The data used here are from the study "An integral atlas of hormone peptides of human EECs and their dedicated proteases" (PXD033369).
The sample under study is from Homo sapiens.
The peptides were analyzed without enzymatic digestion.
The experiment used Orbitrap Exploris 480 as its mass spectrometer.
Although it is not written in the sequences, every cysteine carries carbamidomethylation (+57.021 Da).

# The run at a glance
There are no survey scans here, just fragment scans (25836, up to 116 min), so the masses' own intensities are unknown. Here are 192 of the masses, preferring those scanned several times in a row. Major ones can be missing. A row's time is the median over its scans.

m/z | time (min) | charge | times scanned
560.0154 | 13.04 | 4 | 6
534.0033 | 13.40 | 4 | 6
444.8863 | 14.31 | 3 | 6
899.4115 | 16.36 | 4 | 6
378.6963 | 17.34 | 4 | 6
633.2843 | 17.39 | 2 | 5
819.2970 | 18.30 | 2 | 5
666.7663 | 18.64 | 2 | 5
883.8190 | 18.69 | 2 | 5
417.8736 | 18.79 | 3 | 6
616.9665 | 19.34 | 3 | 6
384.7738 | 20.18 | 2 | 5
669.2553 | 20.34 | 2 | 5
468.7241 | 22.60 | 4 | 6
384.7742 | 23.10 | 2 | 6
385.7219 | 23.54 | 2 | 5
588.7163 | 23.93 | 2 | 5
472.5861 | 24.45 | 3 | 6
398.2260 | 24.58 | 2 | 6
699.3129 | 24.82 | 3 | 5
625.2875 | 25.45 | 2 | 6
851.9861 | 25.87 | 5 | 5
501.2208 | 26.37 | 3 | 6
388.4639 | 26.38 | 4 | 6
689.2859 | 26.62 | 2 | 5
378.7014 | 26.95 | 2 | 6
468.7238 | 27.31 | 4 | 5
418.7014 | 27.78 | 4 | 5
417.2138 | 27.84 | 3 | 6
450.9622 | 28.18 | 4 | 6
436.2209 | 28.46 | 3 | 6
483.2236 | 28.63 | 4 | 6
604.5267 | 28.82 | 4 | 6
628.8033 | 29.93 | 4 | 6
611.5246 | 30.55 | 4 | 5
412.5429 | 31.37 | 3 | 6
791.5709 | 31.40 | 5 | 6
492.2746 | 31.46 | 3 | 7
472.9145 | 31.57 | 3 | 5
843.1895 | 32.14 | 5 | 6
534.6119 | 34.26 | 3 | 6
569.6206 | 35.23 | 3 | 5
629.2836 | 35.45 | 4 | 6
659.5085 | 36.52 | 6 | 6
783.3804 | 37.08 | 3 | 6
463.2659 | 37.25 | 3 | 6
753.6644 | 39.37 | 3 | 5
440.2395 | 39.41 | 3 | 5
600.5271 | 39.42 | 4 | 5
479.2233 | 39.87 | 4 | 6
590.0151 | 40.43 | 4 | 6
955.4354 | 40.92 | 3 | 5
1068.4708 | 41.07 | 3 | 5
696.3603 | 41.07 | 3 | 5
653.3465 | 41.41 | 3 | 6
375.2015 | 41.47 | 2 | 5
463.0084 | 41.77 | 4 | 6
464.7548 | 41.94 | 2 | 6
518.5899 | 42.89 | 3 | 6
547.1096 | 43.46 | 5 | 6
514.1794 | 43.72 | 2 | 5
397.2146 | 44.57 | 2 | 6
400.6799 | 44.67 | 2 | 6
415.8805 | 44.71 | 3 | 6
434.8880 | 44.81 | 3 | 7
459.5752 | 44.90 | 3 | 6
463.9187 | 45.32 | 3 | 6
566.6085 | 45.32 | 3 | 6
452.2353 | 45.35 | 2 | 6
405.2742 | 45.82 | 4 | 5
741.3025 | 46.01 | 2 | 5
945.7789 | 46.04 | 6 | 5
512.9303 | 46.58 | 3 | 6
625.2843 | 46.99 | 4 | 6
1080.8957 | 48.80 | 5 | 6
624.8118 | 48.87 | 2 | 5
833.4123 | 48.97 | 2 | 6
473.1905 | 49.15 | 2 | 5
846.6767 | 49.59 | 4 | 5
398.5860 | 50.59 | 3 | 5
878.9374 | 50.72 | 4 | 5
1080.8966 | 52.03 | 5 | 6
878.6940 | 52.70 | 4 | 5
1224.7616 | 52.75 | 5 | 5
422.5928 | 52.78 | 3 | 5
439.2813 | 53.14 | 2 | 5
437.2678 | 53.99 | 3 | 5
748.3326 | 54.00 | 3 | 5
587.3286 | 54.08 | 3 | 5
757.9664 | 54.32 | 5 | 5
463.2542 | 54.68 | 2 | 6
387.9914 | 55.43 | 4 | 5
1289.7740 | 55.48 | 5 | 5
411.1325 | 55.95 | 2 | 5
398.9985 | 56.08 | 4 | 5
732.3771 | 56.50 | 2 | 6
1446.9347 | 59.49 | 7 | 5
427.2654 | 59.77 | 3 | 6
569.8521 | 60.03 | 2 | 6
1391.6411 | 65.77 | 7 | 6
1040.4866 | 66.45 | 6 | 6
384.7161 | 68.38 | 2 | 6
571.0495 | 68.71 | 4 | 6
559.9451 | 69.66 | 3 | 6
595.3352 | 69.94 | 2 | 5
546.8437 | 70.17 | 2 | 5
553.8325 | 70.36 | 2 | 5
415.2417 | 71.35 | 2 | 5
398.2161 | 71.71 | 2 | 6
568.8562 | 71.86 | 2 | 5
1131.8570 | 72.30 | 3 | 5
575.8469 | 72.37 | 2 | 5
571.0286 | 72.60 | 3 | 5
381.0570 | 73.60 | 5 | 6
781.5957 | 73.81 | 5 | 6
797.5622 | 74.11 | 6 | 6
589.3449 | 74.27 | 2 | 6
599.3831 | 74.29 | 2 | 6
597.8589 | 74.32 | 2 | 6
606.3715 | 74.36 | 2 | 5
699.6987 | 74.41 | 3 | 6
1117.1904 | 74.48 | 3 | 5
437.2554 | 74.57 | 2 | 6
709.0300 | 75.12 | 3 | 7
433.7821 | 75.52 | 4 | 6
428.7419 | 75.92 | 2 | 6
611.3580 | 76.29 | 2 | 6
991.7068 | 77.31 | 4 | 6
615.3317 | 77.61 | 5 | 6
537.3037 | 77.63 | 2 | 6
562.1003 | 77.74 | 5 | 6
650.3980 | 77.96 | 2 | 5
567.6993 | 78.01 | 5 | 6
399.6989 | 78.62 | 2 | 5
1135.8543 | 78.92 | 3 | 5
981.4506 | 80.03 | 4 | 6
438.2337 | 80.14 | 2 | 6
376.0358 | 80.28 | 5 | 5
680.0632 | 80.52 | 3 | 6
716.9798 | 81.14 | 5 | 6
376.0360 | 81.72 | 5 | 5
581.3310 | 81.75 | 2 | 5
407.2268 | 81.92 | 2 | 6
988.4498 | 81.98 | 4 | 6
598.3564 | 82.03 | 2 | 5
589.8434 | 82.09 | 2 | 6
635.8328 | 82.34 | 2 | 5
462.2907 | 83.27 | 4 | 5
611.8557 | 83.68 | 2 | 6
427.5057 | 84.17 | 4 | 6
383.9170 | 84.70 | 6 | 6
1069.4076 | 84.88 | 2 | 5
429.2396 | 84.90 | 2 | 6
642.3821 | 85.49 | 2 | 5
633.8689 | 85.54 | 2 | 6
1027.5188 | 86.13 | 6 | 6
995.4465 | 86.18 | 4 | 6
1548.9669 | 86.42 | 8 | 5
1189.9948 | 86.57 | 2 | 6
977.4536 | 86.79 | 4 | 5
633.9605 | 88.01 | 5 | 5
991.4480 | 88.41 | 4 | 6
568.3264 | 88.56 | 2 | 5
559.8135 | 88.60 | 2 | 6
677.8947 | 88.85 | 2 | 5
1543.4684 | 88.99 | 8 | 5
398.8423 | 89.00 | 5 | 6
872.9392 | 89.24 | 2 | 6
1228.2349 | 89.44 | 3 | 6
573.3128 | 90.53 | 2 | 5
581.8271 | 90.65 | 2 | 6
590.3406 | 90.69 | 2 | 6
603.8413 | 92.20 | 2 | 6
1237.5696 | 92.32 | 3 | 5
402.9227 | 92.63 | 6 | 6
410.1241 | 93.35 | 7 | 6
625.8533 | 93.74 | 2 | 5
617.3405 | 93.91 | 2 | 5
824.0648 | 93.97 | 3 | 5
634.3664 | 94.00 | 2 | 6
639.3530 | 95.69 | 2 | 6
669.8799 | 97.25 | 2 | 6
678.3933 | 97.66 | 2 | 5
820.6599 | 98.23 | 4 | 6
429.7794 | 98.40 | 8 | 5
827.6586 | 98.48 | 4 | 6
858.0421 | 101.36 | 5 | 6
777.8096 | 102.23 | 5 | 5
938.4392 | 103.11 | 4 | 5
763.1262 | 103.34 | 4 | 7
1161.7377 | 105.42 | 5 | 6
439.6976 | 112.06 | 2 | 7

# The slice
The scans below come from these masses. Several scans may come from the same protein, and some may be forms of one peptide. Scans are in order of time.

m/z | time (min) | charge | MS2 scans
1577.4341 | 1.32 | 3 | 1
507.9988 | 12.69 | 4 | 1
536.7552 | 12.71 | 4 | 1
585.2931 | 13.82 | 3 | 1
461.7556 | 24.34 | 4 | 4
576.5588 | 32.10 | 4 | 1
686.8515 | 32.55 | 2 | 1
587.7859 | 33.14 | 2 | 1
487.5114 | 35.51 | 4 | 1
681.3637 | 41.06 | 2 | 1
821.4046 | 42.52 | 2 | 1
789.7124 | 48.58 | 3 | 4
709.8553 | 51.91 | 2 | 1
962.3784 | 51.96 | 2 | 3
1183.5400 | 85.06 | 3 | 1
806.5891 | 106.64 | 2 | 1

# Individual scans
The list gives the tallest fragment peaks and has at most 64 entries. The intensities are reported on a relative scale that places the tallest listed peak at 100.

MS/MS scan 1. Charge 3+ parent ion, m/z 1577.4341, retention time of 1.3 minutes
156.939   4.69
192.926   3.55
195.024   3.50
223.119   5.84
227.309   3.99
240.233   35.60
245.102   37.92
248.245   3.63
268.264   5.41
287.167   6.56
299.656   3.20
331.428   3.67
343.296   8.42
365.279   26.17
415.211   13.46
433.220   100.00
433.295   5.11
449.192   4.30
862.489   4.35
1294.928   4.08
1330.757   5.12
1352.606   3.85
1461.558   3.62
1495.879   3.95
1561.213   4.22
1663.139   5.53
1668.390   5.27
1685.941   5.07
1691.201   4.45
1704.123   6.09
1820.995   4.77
Fragment assignments: none made
Peptide call: not identified

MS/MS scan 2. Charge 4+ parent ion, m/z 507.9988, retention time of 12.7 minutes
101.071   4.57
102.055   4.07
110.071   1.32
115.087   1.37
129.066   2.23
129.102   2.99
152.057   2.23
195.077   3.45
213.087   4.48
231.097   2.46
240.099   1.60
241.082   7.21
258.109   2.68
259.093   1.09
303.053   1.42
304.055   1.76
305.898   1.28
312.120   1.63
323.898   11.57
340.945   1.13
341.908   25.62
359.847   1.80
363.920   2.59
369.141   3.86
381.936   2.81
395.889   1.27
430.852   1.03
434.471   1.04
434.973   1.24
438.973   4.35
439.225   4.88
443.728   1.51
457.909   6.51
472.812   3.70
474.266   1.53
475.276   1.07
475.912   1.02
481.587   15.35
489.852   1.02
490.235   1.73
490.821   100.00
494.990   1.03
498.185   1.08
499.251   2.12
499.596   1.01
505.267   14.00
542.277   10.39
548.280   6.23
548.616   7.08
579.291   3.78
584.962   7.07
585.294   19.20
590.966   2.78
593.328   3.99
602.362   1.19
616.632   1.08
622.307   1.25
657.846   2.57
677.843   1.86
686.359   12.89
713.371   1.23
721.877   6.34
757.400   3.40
Fragment assignments: y4 = 474.266, y5 +K = 602.362, y10^2 = 593.328, y10^3 = 395.889, y11^2 +E = 657.846, y12^2 +G = 686.359, y12^3 = 457.909, y13^2 +A = 721.877, y13^3 = 481.587, y14^2 +A = 757.400, y14^3 = 505.267, y15^3 +E = 548.280, y16^3 +Q = 590.966, b2 +EE = 259.093, y12-17^2 = 677.843, y13-17^2 = 713.371, b2-18 = 241.082, b3-18 = 369.141, b4-18 = 498.185, a1 = 102.055, a2 = 231.097, internal-AGE-18 = 240.099, internal-AGE = 258.109, immonium Q = 101.071, y15^3+i = 548.616
Peptide call: EEQEAAGEGRNQQKLRGE (confidence 99%)
Protein: Golgi membrane protein 1 (GOLM1, Q8NBJ4)

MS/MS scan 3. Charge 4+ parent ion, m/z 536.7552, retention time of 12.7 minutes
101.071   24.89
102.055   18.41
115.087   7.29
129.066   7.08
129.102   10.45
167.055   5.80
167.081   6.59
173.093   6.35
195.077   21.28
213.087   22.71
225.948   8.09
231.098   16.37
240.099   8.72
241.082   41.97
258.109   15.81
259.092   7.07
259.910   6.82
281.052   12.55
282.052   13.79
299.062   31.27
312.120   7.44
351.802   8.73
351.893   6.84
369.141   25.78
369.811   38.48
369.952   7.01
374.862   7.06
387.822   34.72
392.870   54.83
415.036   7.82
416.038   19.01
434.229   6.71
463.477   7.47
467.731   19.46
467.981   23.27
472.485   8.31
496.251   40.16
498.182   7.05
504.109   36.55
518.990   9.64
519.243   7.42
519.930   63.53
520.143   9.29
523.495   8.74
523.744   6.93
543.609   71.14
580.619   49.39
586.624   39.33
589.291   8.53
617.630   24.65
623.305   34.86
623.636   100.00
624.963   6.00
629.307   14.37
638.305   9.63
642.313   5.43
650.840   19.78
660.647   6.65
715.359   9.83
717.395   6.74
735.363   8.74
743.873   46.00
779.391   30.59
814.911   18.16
Against scan 2, the neutral mass is about 115.03 Da heavier. Recurring here: that scan's b2. Moved by the same mass, divided by the ion's charge: that scan's y4 to 589.291 (y5 here), y5 to 717.395 (y6 here), y10^2 to 650.840 (y11^2 here), y10^3 to 434.229 (y11^3 here), y11^2 to 715.359 (y12^2 here).
Fragment assignments: y5 = 589.291, y6 +K = 717.395, y11^2 = 650.840, y11^3 = 434.229, y12^2 +E = 715.359, y13^2 +G = 743.873, y13^3 = 496.251, y14^2 +A = 779.391, y14^3 = 519.930, y15^2 +A = 814.911, y15^3 = 543.609, y16^3 +E = 586.624, y17^3 +Q = 629.307, b2 +EE = 259.092, b14^3 = 519.243, y13-17^2 = 735.363, b2-18 = 241.082, b3-18 = 369.141, b4-18 = 498.182, a1 = 102.055, a2 = 231.098, internal-AGE-18 = 240.099, internal-AGE = 258.109, immonium Q = 101.071
Peptide call: EEQEAAGEGRNQQKLRGED (confidence 99%)
Protein: Golgi membrane protein 1 (GOLM1, Q8NBJ4)

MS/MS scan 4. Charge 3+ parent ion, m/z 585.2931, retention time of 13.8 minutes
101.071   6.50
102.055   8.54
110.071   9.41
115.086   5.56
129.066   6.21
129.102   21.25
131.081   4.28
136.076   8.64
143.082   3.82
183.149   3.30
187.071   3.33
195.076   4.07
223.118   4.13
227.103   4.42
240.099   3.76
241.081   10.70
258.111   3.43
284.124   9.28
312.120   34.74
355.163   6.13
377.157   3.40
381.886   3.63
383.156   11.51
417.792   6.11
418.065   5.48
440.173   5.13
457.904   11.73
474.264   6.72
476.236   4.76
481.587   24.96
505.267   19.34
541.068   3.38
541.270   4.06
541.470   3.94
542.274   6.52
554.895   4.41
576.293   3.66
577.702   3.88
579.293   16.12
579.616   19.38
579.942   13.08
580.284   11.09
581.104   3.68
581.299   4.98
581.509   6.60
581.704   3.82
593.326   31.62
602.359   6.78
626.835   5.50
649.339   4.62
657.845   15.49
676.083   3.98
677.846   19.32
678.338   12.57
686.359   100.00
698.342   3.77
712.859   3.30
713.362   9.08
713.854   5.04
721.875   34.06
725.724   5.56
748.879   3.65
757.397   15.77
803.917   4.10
Relative to scan 2, this peptide measures about 275.11 Da lighter. Shared peaks include scan 2's y5, y10^2, y11^2, y12^2, y13^2, y13^3, y14^2 and y14^3.
Fragment assignments: y4 = 474.264, y5 +K = 602.359, y10^2 = 593.326, y11^2 +E = 657.845, y12^2 +G = 686.359, y13^2 +A = 721.875, y13^3 = 481.587, y14^2 +A = 757.397, y14^3 = 505.267, b2 +(pyro)-QE = 241.081, b3 +A = 312.120, b4 +A = 383.156, b5 +G = 440.173, b15^2 = 803.917, y2-18 = 187.071, y11-17^2 = 649.339, y12-17^2 = 677.846, y13-18^2 = 712.859, y13-17^2 = 713.362, y14-17^2 = 748.879, a3 = 284.124, a4 = 355.163, precursor-18^3 = 579.293, precursor-17^3 = 579.616, internal-AA-28 = 115.086, internal-AG = 129.066, internal-AA = 143.082, internal-AGE-18 = 240.099, internal-AGE = 258.111, immonium Q = 101.071, immonium E = 102.055
Peptide call: (pyro)-QEAAGEGRNQQKLRGE (confidence 99%)
Protein: Golgi membrane protein 1 (GOLM1, Q8NBJ4)

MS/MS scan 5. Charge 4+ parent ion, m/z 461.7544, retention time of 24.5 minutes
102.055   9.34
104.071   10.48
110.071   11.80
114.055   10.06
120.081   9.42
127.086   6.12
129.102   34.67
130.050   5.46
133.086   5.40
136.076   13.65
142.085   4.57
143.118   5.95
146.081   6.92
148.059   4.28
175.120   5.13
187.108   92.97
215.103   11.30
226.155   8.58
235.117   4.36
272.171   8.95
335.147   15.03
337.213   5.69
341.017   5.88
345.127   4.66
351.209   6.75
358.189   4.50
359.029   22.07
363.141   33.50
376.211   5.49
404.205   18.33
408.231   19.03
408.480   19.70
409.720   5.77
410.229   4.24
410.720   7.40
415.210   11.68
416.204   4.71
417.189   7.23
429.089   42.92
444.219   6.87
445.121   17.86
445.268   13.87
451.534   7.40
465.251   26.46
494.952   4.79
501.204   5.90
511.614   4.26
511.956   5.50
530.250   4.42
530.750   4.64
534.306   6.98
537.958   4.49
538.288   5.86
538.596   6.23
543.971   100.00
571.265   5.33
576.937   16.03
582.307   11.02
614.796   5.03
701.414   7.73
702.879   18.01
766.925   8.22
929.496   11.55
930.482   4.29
Fragment assignments: y1 +E = 148.059, y8 = 929.496, y8^2 = 465.251, y10^2 +PH = 582.307, y12^2 +LQ = 702.879, y13^2 +K = 766.925, y14^3 +P = 543.971, y14^4 = 408.231, b2 +DV = 215.103, y1-18 = 130.050, a2 = 187.108, internal-PKLQPH = 701.414, immonium E = 102.055, immonium H = 110.071, y14^4+i = 408.480
Peptide call: DVPKLQPHPGLEKKEE (confidence 90%)
Protein: Malectin (MLEC, Q14165)

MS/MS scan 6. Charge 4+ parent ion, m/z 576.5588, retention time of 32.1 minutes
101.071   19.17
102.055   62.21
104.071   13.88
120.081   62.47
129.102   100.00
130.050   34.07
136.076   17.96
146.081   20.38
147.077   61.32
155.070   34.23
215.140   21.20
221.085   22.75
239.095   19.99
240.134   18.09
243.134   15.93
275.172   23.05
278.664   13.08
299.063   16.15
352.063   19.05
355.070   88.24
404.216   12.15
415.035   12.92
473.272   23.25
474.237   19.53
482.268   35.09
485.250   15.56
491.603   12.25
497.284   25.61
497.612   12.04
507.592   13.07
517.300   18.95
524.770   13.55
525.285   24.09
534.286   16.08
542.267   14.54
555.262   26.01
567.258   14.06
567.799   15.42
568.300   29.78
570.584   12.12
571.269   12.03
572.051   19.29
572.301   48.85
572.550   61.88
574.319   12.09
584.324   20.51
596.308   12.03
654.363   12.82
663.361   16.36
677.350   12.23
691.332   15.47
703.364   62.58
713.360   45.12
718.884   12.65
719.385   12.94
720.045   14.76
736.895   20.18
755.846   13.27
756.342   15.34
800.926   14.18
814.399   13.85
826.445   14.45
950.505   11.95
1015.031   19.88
Fragment assignments: y1 +Q = 147.077, y2 +K = 275.172, y3 +E = 404.216, y4 +L = 517.300, y6 +GE = 703.364, b5 = 485.250, b6 +V = 584.324, b7 +E = 713.360, b8 +L = 826.445, b12^2 = 663.361, b13^2 +F = 736.895, b13^3 = 491.603, b14^2 +Q = 800.926, b14^3 = 534.286, b16^3 +GE = 596.308, b17^2 +L = 950.505, b18^2 +E = 1015.031, y1-17 = 130.050, y7-17 = 814.399, b12-18^2 = 654.363, precursor-18^4 = 572.051, precursor-17^4 = 572.301, immonium Q = 101.071, immonium E = 102.055, immonium F = 120.081, precursor-17^4+i = 572.550
Peptide call: AERGAVELKKNEFQGELEKQ (confidence 99%)
Protein: Golgi membrane protein 1 (GOLM1, Q8NBJ4)

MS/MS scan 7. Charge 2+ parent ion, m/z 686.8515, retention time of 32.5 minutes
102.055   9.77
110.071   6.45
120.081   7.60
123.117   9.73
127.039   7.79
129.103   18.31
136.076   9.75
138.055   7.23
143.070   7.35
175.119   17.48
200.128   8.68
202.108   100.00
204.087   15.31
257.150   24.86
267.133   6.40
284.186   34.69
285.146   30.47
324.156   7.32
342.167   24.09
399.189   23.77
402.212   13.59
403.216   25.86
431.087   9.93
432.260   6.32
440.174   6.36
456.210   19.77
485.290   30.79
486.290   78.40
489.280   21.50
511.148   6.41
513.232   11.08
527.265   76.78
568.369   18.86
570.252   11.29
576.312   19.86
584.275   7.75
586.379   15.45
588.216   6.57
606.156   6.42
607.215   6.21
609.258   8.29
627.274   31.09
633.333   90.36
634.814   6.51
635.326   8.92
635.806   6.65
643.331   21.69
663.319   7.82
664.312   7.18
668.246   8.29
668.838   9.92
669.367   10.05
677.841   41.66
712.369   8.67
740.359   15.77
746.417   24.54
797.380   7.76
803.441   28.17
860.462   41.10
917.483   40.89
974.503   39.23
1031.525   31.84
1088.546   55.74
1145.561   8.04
Fragment assignments: none made
Peptide call: no confident match

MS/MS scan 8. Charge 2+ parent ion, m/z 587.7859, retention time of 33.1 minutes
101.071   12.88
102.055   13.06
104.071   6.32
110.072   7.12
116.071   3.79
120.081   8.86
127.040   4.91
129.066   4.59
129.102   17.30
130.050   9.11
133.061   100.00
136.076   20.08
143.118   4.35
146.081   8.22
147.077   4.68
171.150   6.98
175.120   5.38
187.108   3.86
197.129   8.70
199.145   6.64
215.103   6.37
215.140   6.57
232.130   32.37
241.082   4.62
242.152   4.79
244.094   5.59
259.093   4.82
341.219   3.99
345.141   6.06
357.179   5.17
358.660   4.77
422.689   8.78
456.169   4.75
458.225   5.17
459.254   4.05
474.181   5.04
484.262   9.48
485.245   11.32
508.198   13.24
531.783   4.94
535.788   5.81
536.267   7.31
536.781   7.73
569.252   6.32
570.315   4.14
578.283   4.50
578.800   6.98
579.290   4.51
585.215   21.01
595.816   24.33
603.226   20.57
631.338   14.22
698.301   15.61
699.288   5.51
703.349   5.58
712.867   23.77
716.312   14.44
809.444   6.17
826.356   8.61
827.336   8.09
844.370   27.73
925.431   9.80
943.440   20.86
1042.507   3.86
Fragment assignments: y1 +N = 133.061, y2 +V = 232.130, y4 +QV = 459.254, b2 +EE = 259.093, b4 +TN = 474.181, b5 +E = 603.226, b6 +I = 716.312, b7 +Q = 844.370, b8 +V = 943.440, b9 +V = 1042.507, y2-17 = 215.103, b2-18 = 241.082, b4-18 = 456.169, b5-18 = 585.215, b6-18 = 698.301, b6-17 = 699.288, b7-18 = 826.356, b7-17 = 827.336, b8-18 = 925.431, a1 = 102.055, internal-VV-28 = 171.150, internal-VV = 199.145, internal-IQ = 242.152, internal-NE = 244.094, internal-IQV = 341.219, internal-ETN = 345.141, internal-NEI = 357.179, internal-TNEI = 458.225, immonium Q = 101.071
Peptide call: EETNEIQVVN (confidence 99%)
Protein: Golgi membrane protein 1 (GOLM1, Q8NBJ4)

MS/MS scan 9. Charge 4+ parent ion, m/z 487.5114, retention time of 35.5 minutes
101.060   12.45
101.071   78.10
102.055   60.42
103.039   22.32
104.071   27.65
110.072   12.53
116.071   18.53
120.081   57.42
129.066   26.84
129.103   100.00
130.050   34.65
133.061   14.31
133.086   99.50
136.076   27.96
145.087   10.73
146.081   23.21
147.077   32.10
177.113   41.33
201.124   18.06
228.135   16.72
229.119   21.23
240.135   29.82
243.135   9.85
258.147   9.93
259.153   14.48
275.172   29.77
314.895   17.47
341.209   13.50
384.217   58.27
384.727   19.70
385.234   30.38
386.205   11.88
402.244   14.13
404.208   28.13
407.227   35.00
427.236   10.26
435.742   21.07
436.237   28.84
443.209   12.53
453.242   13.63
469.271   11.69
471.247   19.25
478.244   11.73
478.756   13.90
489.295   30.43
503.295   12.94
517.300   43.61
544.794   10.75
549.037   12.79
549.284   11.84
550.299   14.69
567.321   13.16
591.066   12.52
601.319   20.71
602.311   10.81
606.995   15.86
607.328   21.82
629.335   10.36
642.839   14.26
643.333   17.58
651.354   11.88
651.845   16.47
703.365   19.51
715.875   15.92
Against scan 6, the neutral mass is about 356.19 Da lighter. Shared peaks include that scan's y1, y2, y4 and y6. Moved by the same mass: that scan's b5 to 129.066 (b2 here), b6 to 228.135 (b3 here).
Fragment assignments: y1 +Q = 147.077, y2 +K = 275.172, y4 +LE = 517.300, y4^2 = 259.153, y6 +GE = 703.365, y15^3 = 606.995, b2 +GA = 129.066, b3 +V = 228.135, b12^2 = 651.354, b13^2 +E = 715.875, y1-17 = 130.050, y2-17 = 258.147, y3-18 = 386.205, b10-17^2 = 550.299, b12-17^2 = 642.839, a2 = 101.071, immonium E = 102.055, immonium F = 120.081, y15^3+i = 607.328
Peptide call: GAVELKKNEFQGELEKQ (confidence 99%)
Protein: Golgi membrane protein 1 (GOLM1, Q8NBJ4)

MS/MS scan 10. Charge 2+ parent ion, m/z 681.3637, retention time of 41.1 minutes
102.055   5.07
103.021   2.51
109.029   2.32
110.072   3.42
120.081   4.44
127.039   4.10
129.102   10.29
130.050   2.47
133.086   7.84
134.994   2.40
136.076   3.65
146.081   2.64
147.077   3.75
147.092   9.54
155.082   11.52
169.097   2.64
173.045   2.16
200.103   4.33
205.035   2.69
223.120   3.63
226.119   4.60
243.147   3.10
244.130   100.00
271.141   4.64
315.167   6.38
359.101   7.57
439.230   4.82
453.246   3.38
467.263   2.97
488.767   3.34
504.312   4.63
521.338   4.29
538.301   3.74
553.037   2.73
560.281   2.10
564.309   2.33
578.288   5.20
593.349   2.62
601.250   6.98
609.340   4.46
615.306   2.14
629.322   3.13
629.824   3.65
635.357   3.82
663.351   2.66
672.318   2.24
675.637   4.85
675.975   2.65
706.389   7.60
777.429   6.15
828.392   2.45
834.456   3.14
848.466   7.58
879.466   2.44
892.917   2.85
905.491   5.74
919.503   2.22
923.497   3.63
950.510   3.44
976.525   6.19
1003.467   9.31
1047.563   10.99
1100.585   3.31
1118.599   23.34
Fragment assignments: y2 +GA = 147.077, y3 +P = 244.130, y4 +A = 315.167, y12 = 923.497, b3 +AGA = 200.103, b4 +A = 271.141, b6 +PA = 439.230, b9 +PGL = 706.389, b11 +GA = 834.456, b12 +A = 905.491, b13 +A = 976.525, b14 +A = 1047.563, b15 +A = 1118.599, y3-18 = 226.119, b15-18 = 1100.585, a4 = 243.147, internal-PG = 155.082, internal-AP = 169.097, internal-PGLGAA = 467.263
Peptide call: AGAAPAPGLGAAAAAPGA (confidence 99%)
Protein: Beta-1,3-N-acetylglucosaminyltransferase lunatic fringe (LFNG, Q8NES3)

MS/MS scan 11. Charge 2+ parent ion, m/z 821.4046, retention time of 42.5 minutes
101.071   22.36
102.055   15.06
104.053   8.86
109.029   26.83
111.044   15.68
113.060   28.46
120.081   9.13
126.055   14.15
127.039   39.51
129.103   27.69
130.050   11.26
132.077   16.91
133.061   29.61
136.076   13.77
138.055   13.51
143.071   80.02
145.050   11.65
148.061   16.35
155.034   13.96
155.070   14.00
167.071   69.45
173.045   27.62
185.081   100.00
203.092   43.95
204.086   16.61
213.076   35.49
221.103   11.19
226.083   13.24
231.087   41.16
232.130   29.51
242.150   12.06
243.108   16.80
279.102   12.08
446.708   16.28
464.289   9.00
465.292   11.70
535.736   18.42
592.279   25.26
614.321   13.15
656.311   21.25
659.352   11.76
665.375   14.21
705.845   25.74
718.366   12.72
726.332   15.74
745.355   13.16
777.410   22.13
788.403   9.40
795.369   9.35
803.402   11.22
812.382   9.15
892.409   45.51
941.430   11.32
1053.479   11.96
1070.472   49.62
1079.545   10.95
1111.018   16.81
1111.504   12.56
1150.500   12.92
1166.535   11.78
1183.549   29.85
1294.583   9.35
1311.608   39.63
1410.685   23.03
Against scan 8, the neutral mass is about 467.24 Da heavier. The peaks in common include scan 8's y1 and y2. Shifted by that mass: scan 8's b2 to 726.332 (b6 here), b4 to 941.430 (b8 here), b5 to 1070.472 (b9 here), b6 to 1183.549 (b10 here), b7 to 1311.608 (b11 here).
Fragment assignments: y1 +N = 133.061, y2 +V = 232.130, b6 = 726.332, b8 +TN = 941.430, b9 +E = 1070.472, b9^2 = 535.736, b10 +I = 1183.549, b10^2 = 592.279, b11 +Q = 1311.608, b11^2 = 656.311, b12 +V = 1410.685, b12^2 = 705.845, b11-17 = 1294.583, immonium Q = 101.071, immonium E = 102.055
Peptide call: (pyro)-QVEKEETNEIQVVN (confidence 98%)
Protein: Golgi membrane protein 1 (GOLM1, Q8NBJ4)

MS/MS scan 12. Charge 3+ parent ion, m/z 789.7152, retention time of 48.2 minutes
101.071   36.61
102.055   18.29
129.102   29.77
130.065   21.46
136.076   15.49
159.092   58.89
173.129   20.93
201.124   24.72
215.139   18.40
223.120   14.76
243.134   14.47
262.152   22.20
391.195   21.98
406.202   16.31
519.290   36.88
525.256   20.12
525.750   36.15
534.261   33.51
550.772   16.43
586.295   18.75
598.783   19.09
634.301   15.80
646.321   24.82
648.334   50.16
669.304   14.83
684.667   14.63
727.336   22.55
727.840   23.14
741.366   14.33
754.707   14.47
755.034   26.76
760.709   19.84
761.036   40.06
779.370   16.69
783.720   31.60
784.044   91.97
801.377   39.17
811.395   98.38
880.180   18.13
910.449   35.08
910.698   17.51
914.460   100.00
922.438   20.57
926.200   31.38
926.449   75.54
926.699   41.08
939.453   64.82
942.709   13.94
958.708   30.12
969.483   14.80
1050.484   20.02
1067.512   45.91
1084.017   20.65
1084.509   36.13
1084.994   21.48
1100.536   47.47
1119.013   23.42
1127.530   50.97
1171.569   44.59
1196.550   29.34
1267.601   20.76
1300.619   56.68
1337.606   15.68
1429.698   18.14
Fragment assignments: y2 +RS = 262.152, y3 +E = 391.195, y4 +K = 519.290, y5 +E = 648.334, y6 +Y = 811.395, y6^2 = 406.202, y7 +Q = 939.453, y8 +Q = 1067.512, y8^2 = 534.261, y9 +E = 1196.550, y9^2 = 598.783, y10 +A = 1267.601, y10^2 = 634.301, y11^2 +W = 727.336, y16^3 = 684.667, y17^2 +D = 1084.017, y18^2 +S = 1127.530, b2 +LS = 201.124, b7 = 801.377, b8 +I = 914.460, b9 +W = 1100.536, b9^2 = 550.772, b10 +A = 1171.569, b10^2 = 586.295, b11 +E = 1300.619, y7-17 = 922.438, y8-17 = 1050.484, y8-18^2 = 525.256, y8-17^2 = 525.750, y18-17^2 = 1119.013, a2 = 173.129, precursor-17^3 = 784.044, immonium Q = 101.071, immonium E = 102.055, immonium Y = 136.076, immonium W = 159.092, y11^2+i = 727.840
Peptide call: LSDDDRVIWAEQQYEKERS (confidence 99%)
Protein: Neuroendocrine convertase 1 (PCSK1, P29120)

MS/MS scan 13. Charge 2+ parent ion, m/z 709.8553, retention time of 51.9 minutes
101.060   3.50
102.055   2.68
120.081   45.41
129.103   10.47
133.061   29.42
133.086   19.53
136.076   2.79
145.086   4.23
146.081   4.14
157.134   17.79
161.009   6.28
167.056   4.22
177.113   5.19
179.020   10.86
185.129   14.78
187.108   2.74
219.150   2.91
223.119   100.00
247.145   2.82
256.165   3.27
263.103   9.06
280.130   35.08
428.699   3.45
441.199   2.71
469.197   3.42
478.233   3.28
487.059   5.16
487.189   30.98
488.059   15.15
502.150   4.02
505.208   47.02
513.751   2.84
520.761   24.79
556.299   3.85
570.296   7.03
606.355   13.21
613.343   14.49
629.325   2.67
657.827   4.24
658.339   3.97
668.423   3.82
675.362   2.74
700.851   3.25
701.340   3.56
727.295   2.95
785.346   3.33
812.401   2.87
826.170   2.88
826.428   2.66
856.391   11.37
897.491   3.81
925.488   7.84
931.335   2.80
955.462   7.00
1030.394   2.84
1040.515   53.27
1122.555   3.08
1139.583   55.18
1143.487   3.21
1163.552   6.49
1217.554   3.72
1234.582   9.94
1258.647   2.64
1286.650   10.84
Fragment assignments: y1 +N = 133.061, y2 +F = 280.130, y10 = 1163.552, y11 +A = 1234.582, b2 +AL = 185.129, b3 +A = 256.165, b8 = 812.401, b9 +I = 925.488, b10 +D = 1040.515, b10^2 = 520.761, b11 +V = 1139.583, b11^2 = 570.296, b12 +F = 1286.650, y2-17 = 263.103, y11-17 = 1217.554, b11-17 = 1122.555, a2 = 157.134, a9 = 897.491, precursor-18^2 = 700.851, precursor-17^2 = 701.340, internal-VF-28 = 219.150, internal-VF = 247.145, immonium F = 120.081
Peptide call: ALAGNDRNIDVFN (confidence 99%)
Protein: Golgi membrane protein 1 (GOLM1, Q8NBJ4)

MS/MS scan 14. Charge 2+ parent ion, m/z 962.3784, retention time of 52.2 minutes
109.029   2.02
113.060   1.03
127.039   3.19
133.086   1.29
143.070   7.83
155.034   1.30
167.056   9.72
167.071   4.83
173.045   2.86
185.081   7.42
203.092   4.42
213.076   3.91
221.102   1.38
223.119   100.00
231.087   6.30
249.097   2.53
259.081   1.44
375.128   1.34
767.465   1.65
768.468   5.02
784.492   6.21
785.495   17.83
Fragment assignments: none made
Peptide call: no peptide assigned

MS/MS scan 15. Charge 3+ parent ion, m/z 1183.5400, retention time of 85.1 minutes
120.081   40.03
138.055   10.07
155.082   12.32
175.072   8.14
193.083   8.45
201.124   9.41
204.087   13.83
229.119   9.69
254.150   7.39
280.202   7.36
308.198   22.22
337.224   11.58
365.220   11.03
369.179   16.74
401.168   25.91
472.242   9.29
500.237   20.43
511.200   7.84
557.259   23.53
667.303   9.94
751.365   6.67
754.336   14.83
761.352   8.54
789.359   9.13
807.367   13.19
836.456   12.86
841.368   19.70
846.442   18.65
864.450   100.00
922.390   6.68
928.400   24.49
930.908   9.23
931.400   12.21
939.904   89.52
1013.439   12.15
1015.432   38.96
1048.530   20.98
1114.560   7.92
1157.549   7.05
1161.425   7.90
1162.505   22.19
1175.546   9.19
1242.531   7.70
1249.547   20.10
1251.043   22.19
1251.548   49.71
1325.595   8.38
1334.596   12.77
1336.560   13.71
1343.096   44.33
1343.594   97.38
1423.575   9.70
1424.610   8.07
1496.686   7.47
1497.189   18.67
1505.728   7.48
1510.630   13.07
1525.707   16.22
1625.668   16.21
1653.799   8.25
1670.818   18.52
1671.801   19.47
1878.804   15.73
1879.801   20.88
Fragment assignments: none made
Peptide call: unidentified

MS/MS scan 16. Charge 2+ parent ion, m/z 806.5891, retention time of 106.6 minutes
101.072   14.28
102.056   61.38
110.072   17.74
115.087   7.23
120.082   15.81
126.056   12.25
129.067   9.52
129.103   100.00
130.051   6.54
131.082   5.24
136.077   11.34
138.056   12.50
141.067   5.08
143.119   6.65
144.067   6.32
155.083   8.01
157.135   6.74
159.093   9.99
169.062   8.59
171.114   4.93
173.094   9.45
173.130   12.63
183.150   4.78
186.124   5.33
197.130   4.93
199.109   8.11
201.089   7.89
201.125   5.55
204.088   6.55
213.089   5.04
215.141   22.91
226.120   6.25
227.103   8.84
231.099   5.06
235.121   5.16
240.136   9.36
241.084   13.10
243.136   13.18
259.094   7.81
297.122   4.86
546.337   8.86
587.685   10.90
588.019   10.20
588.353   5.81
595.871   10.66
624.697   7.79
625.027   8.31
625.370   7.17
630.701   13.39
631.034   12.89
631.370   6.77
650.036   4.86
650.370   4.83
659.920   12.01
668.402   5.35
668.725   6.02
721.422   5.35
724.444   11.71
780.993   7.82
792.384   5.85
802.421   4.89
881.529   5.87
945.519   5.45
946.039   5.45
Fragment assignments: none made
Peptide call: not identified

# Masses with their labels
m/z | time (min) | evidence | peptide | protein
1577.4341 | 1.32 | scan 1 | not assigned | -
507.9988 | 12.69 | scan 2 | EEQEAAGEGRNQQKLRGE | GOLM1
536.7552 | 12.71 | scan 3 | EEQEAAGEGRNQQKLRGED | GOLM1
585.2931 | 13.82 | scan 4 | (pyro)-QEAAGEGRNQQKLRGE | GOLM1
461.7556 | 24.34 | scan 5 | DVPKLQPHPGLEKKEE | MLEC
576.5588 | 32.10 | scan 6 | AERGAVELKKNEFQGELEKQ | GOLM1
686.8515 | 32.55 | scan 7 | not assigned | -
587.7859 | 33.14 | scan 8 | EETNEIQVVN | GOLM1
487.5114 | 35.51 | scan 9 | GAVELKKNEFQGELEKQ | GOLM1
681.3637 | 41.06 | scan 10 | AGAAPAPGLGAAAAAPGA | LFNG
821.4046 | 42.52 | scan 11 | (pyro)-QVEKEETNEIQVVN | GOLM1
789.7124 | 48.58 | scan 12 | LSDDDRVIWAEQQYEKERS | PCSK1
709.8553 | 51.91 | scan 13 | ALAGNDRNIDVFN | GOLM1
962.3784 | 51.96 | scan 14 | not assigned | -
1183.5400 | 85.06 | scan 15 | not assigned | -
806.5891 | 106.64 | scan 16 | not assigned | -

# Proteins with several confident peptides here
- Scans 2, 3, 4, 6, 8, 9, 11 and 13: 8 peptides of Golgi membrane protein 1 (GOLM1, Q8NBJ4). These scans cover residues 58-77, 249-262, 331-349 and 367-379 of its 401 residues.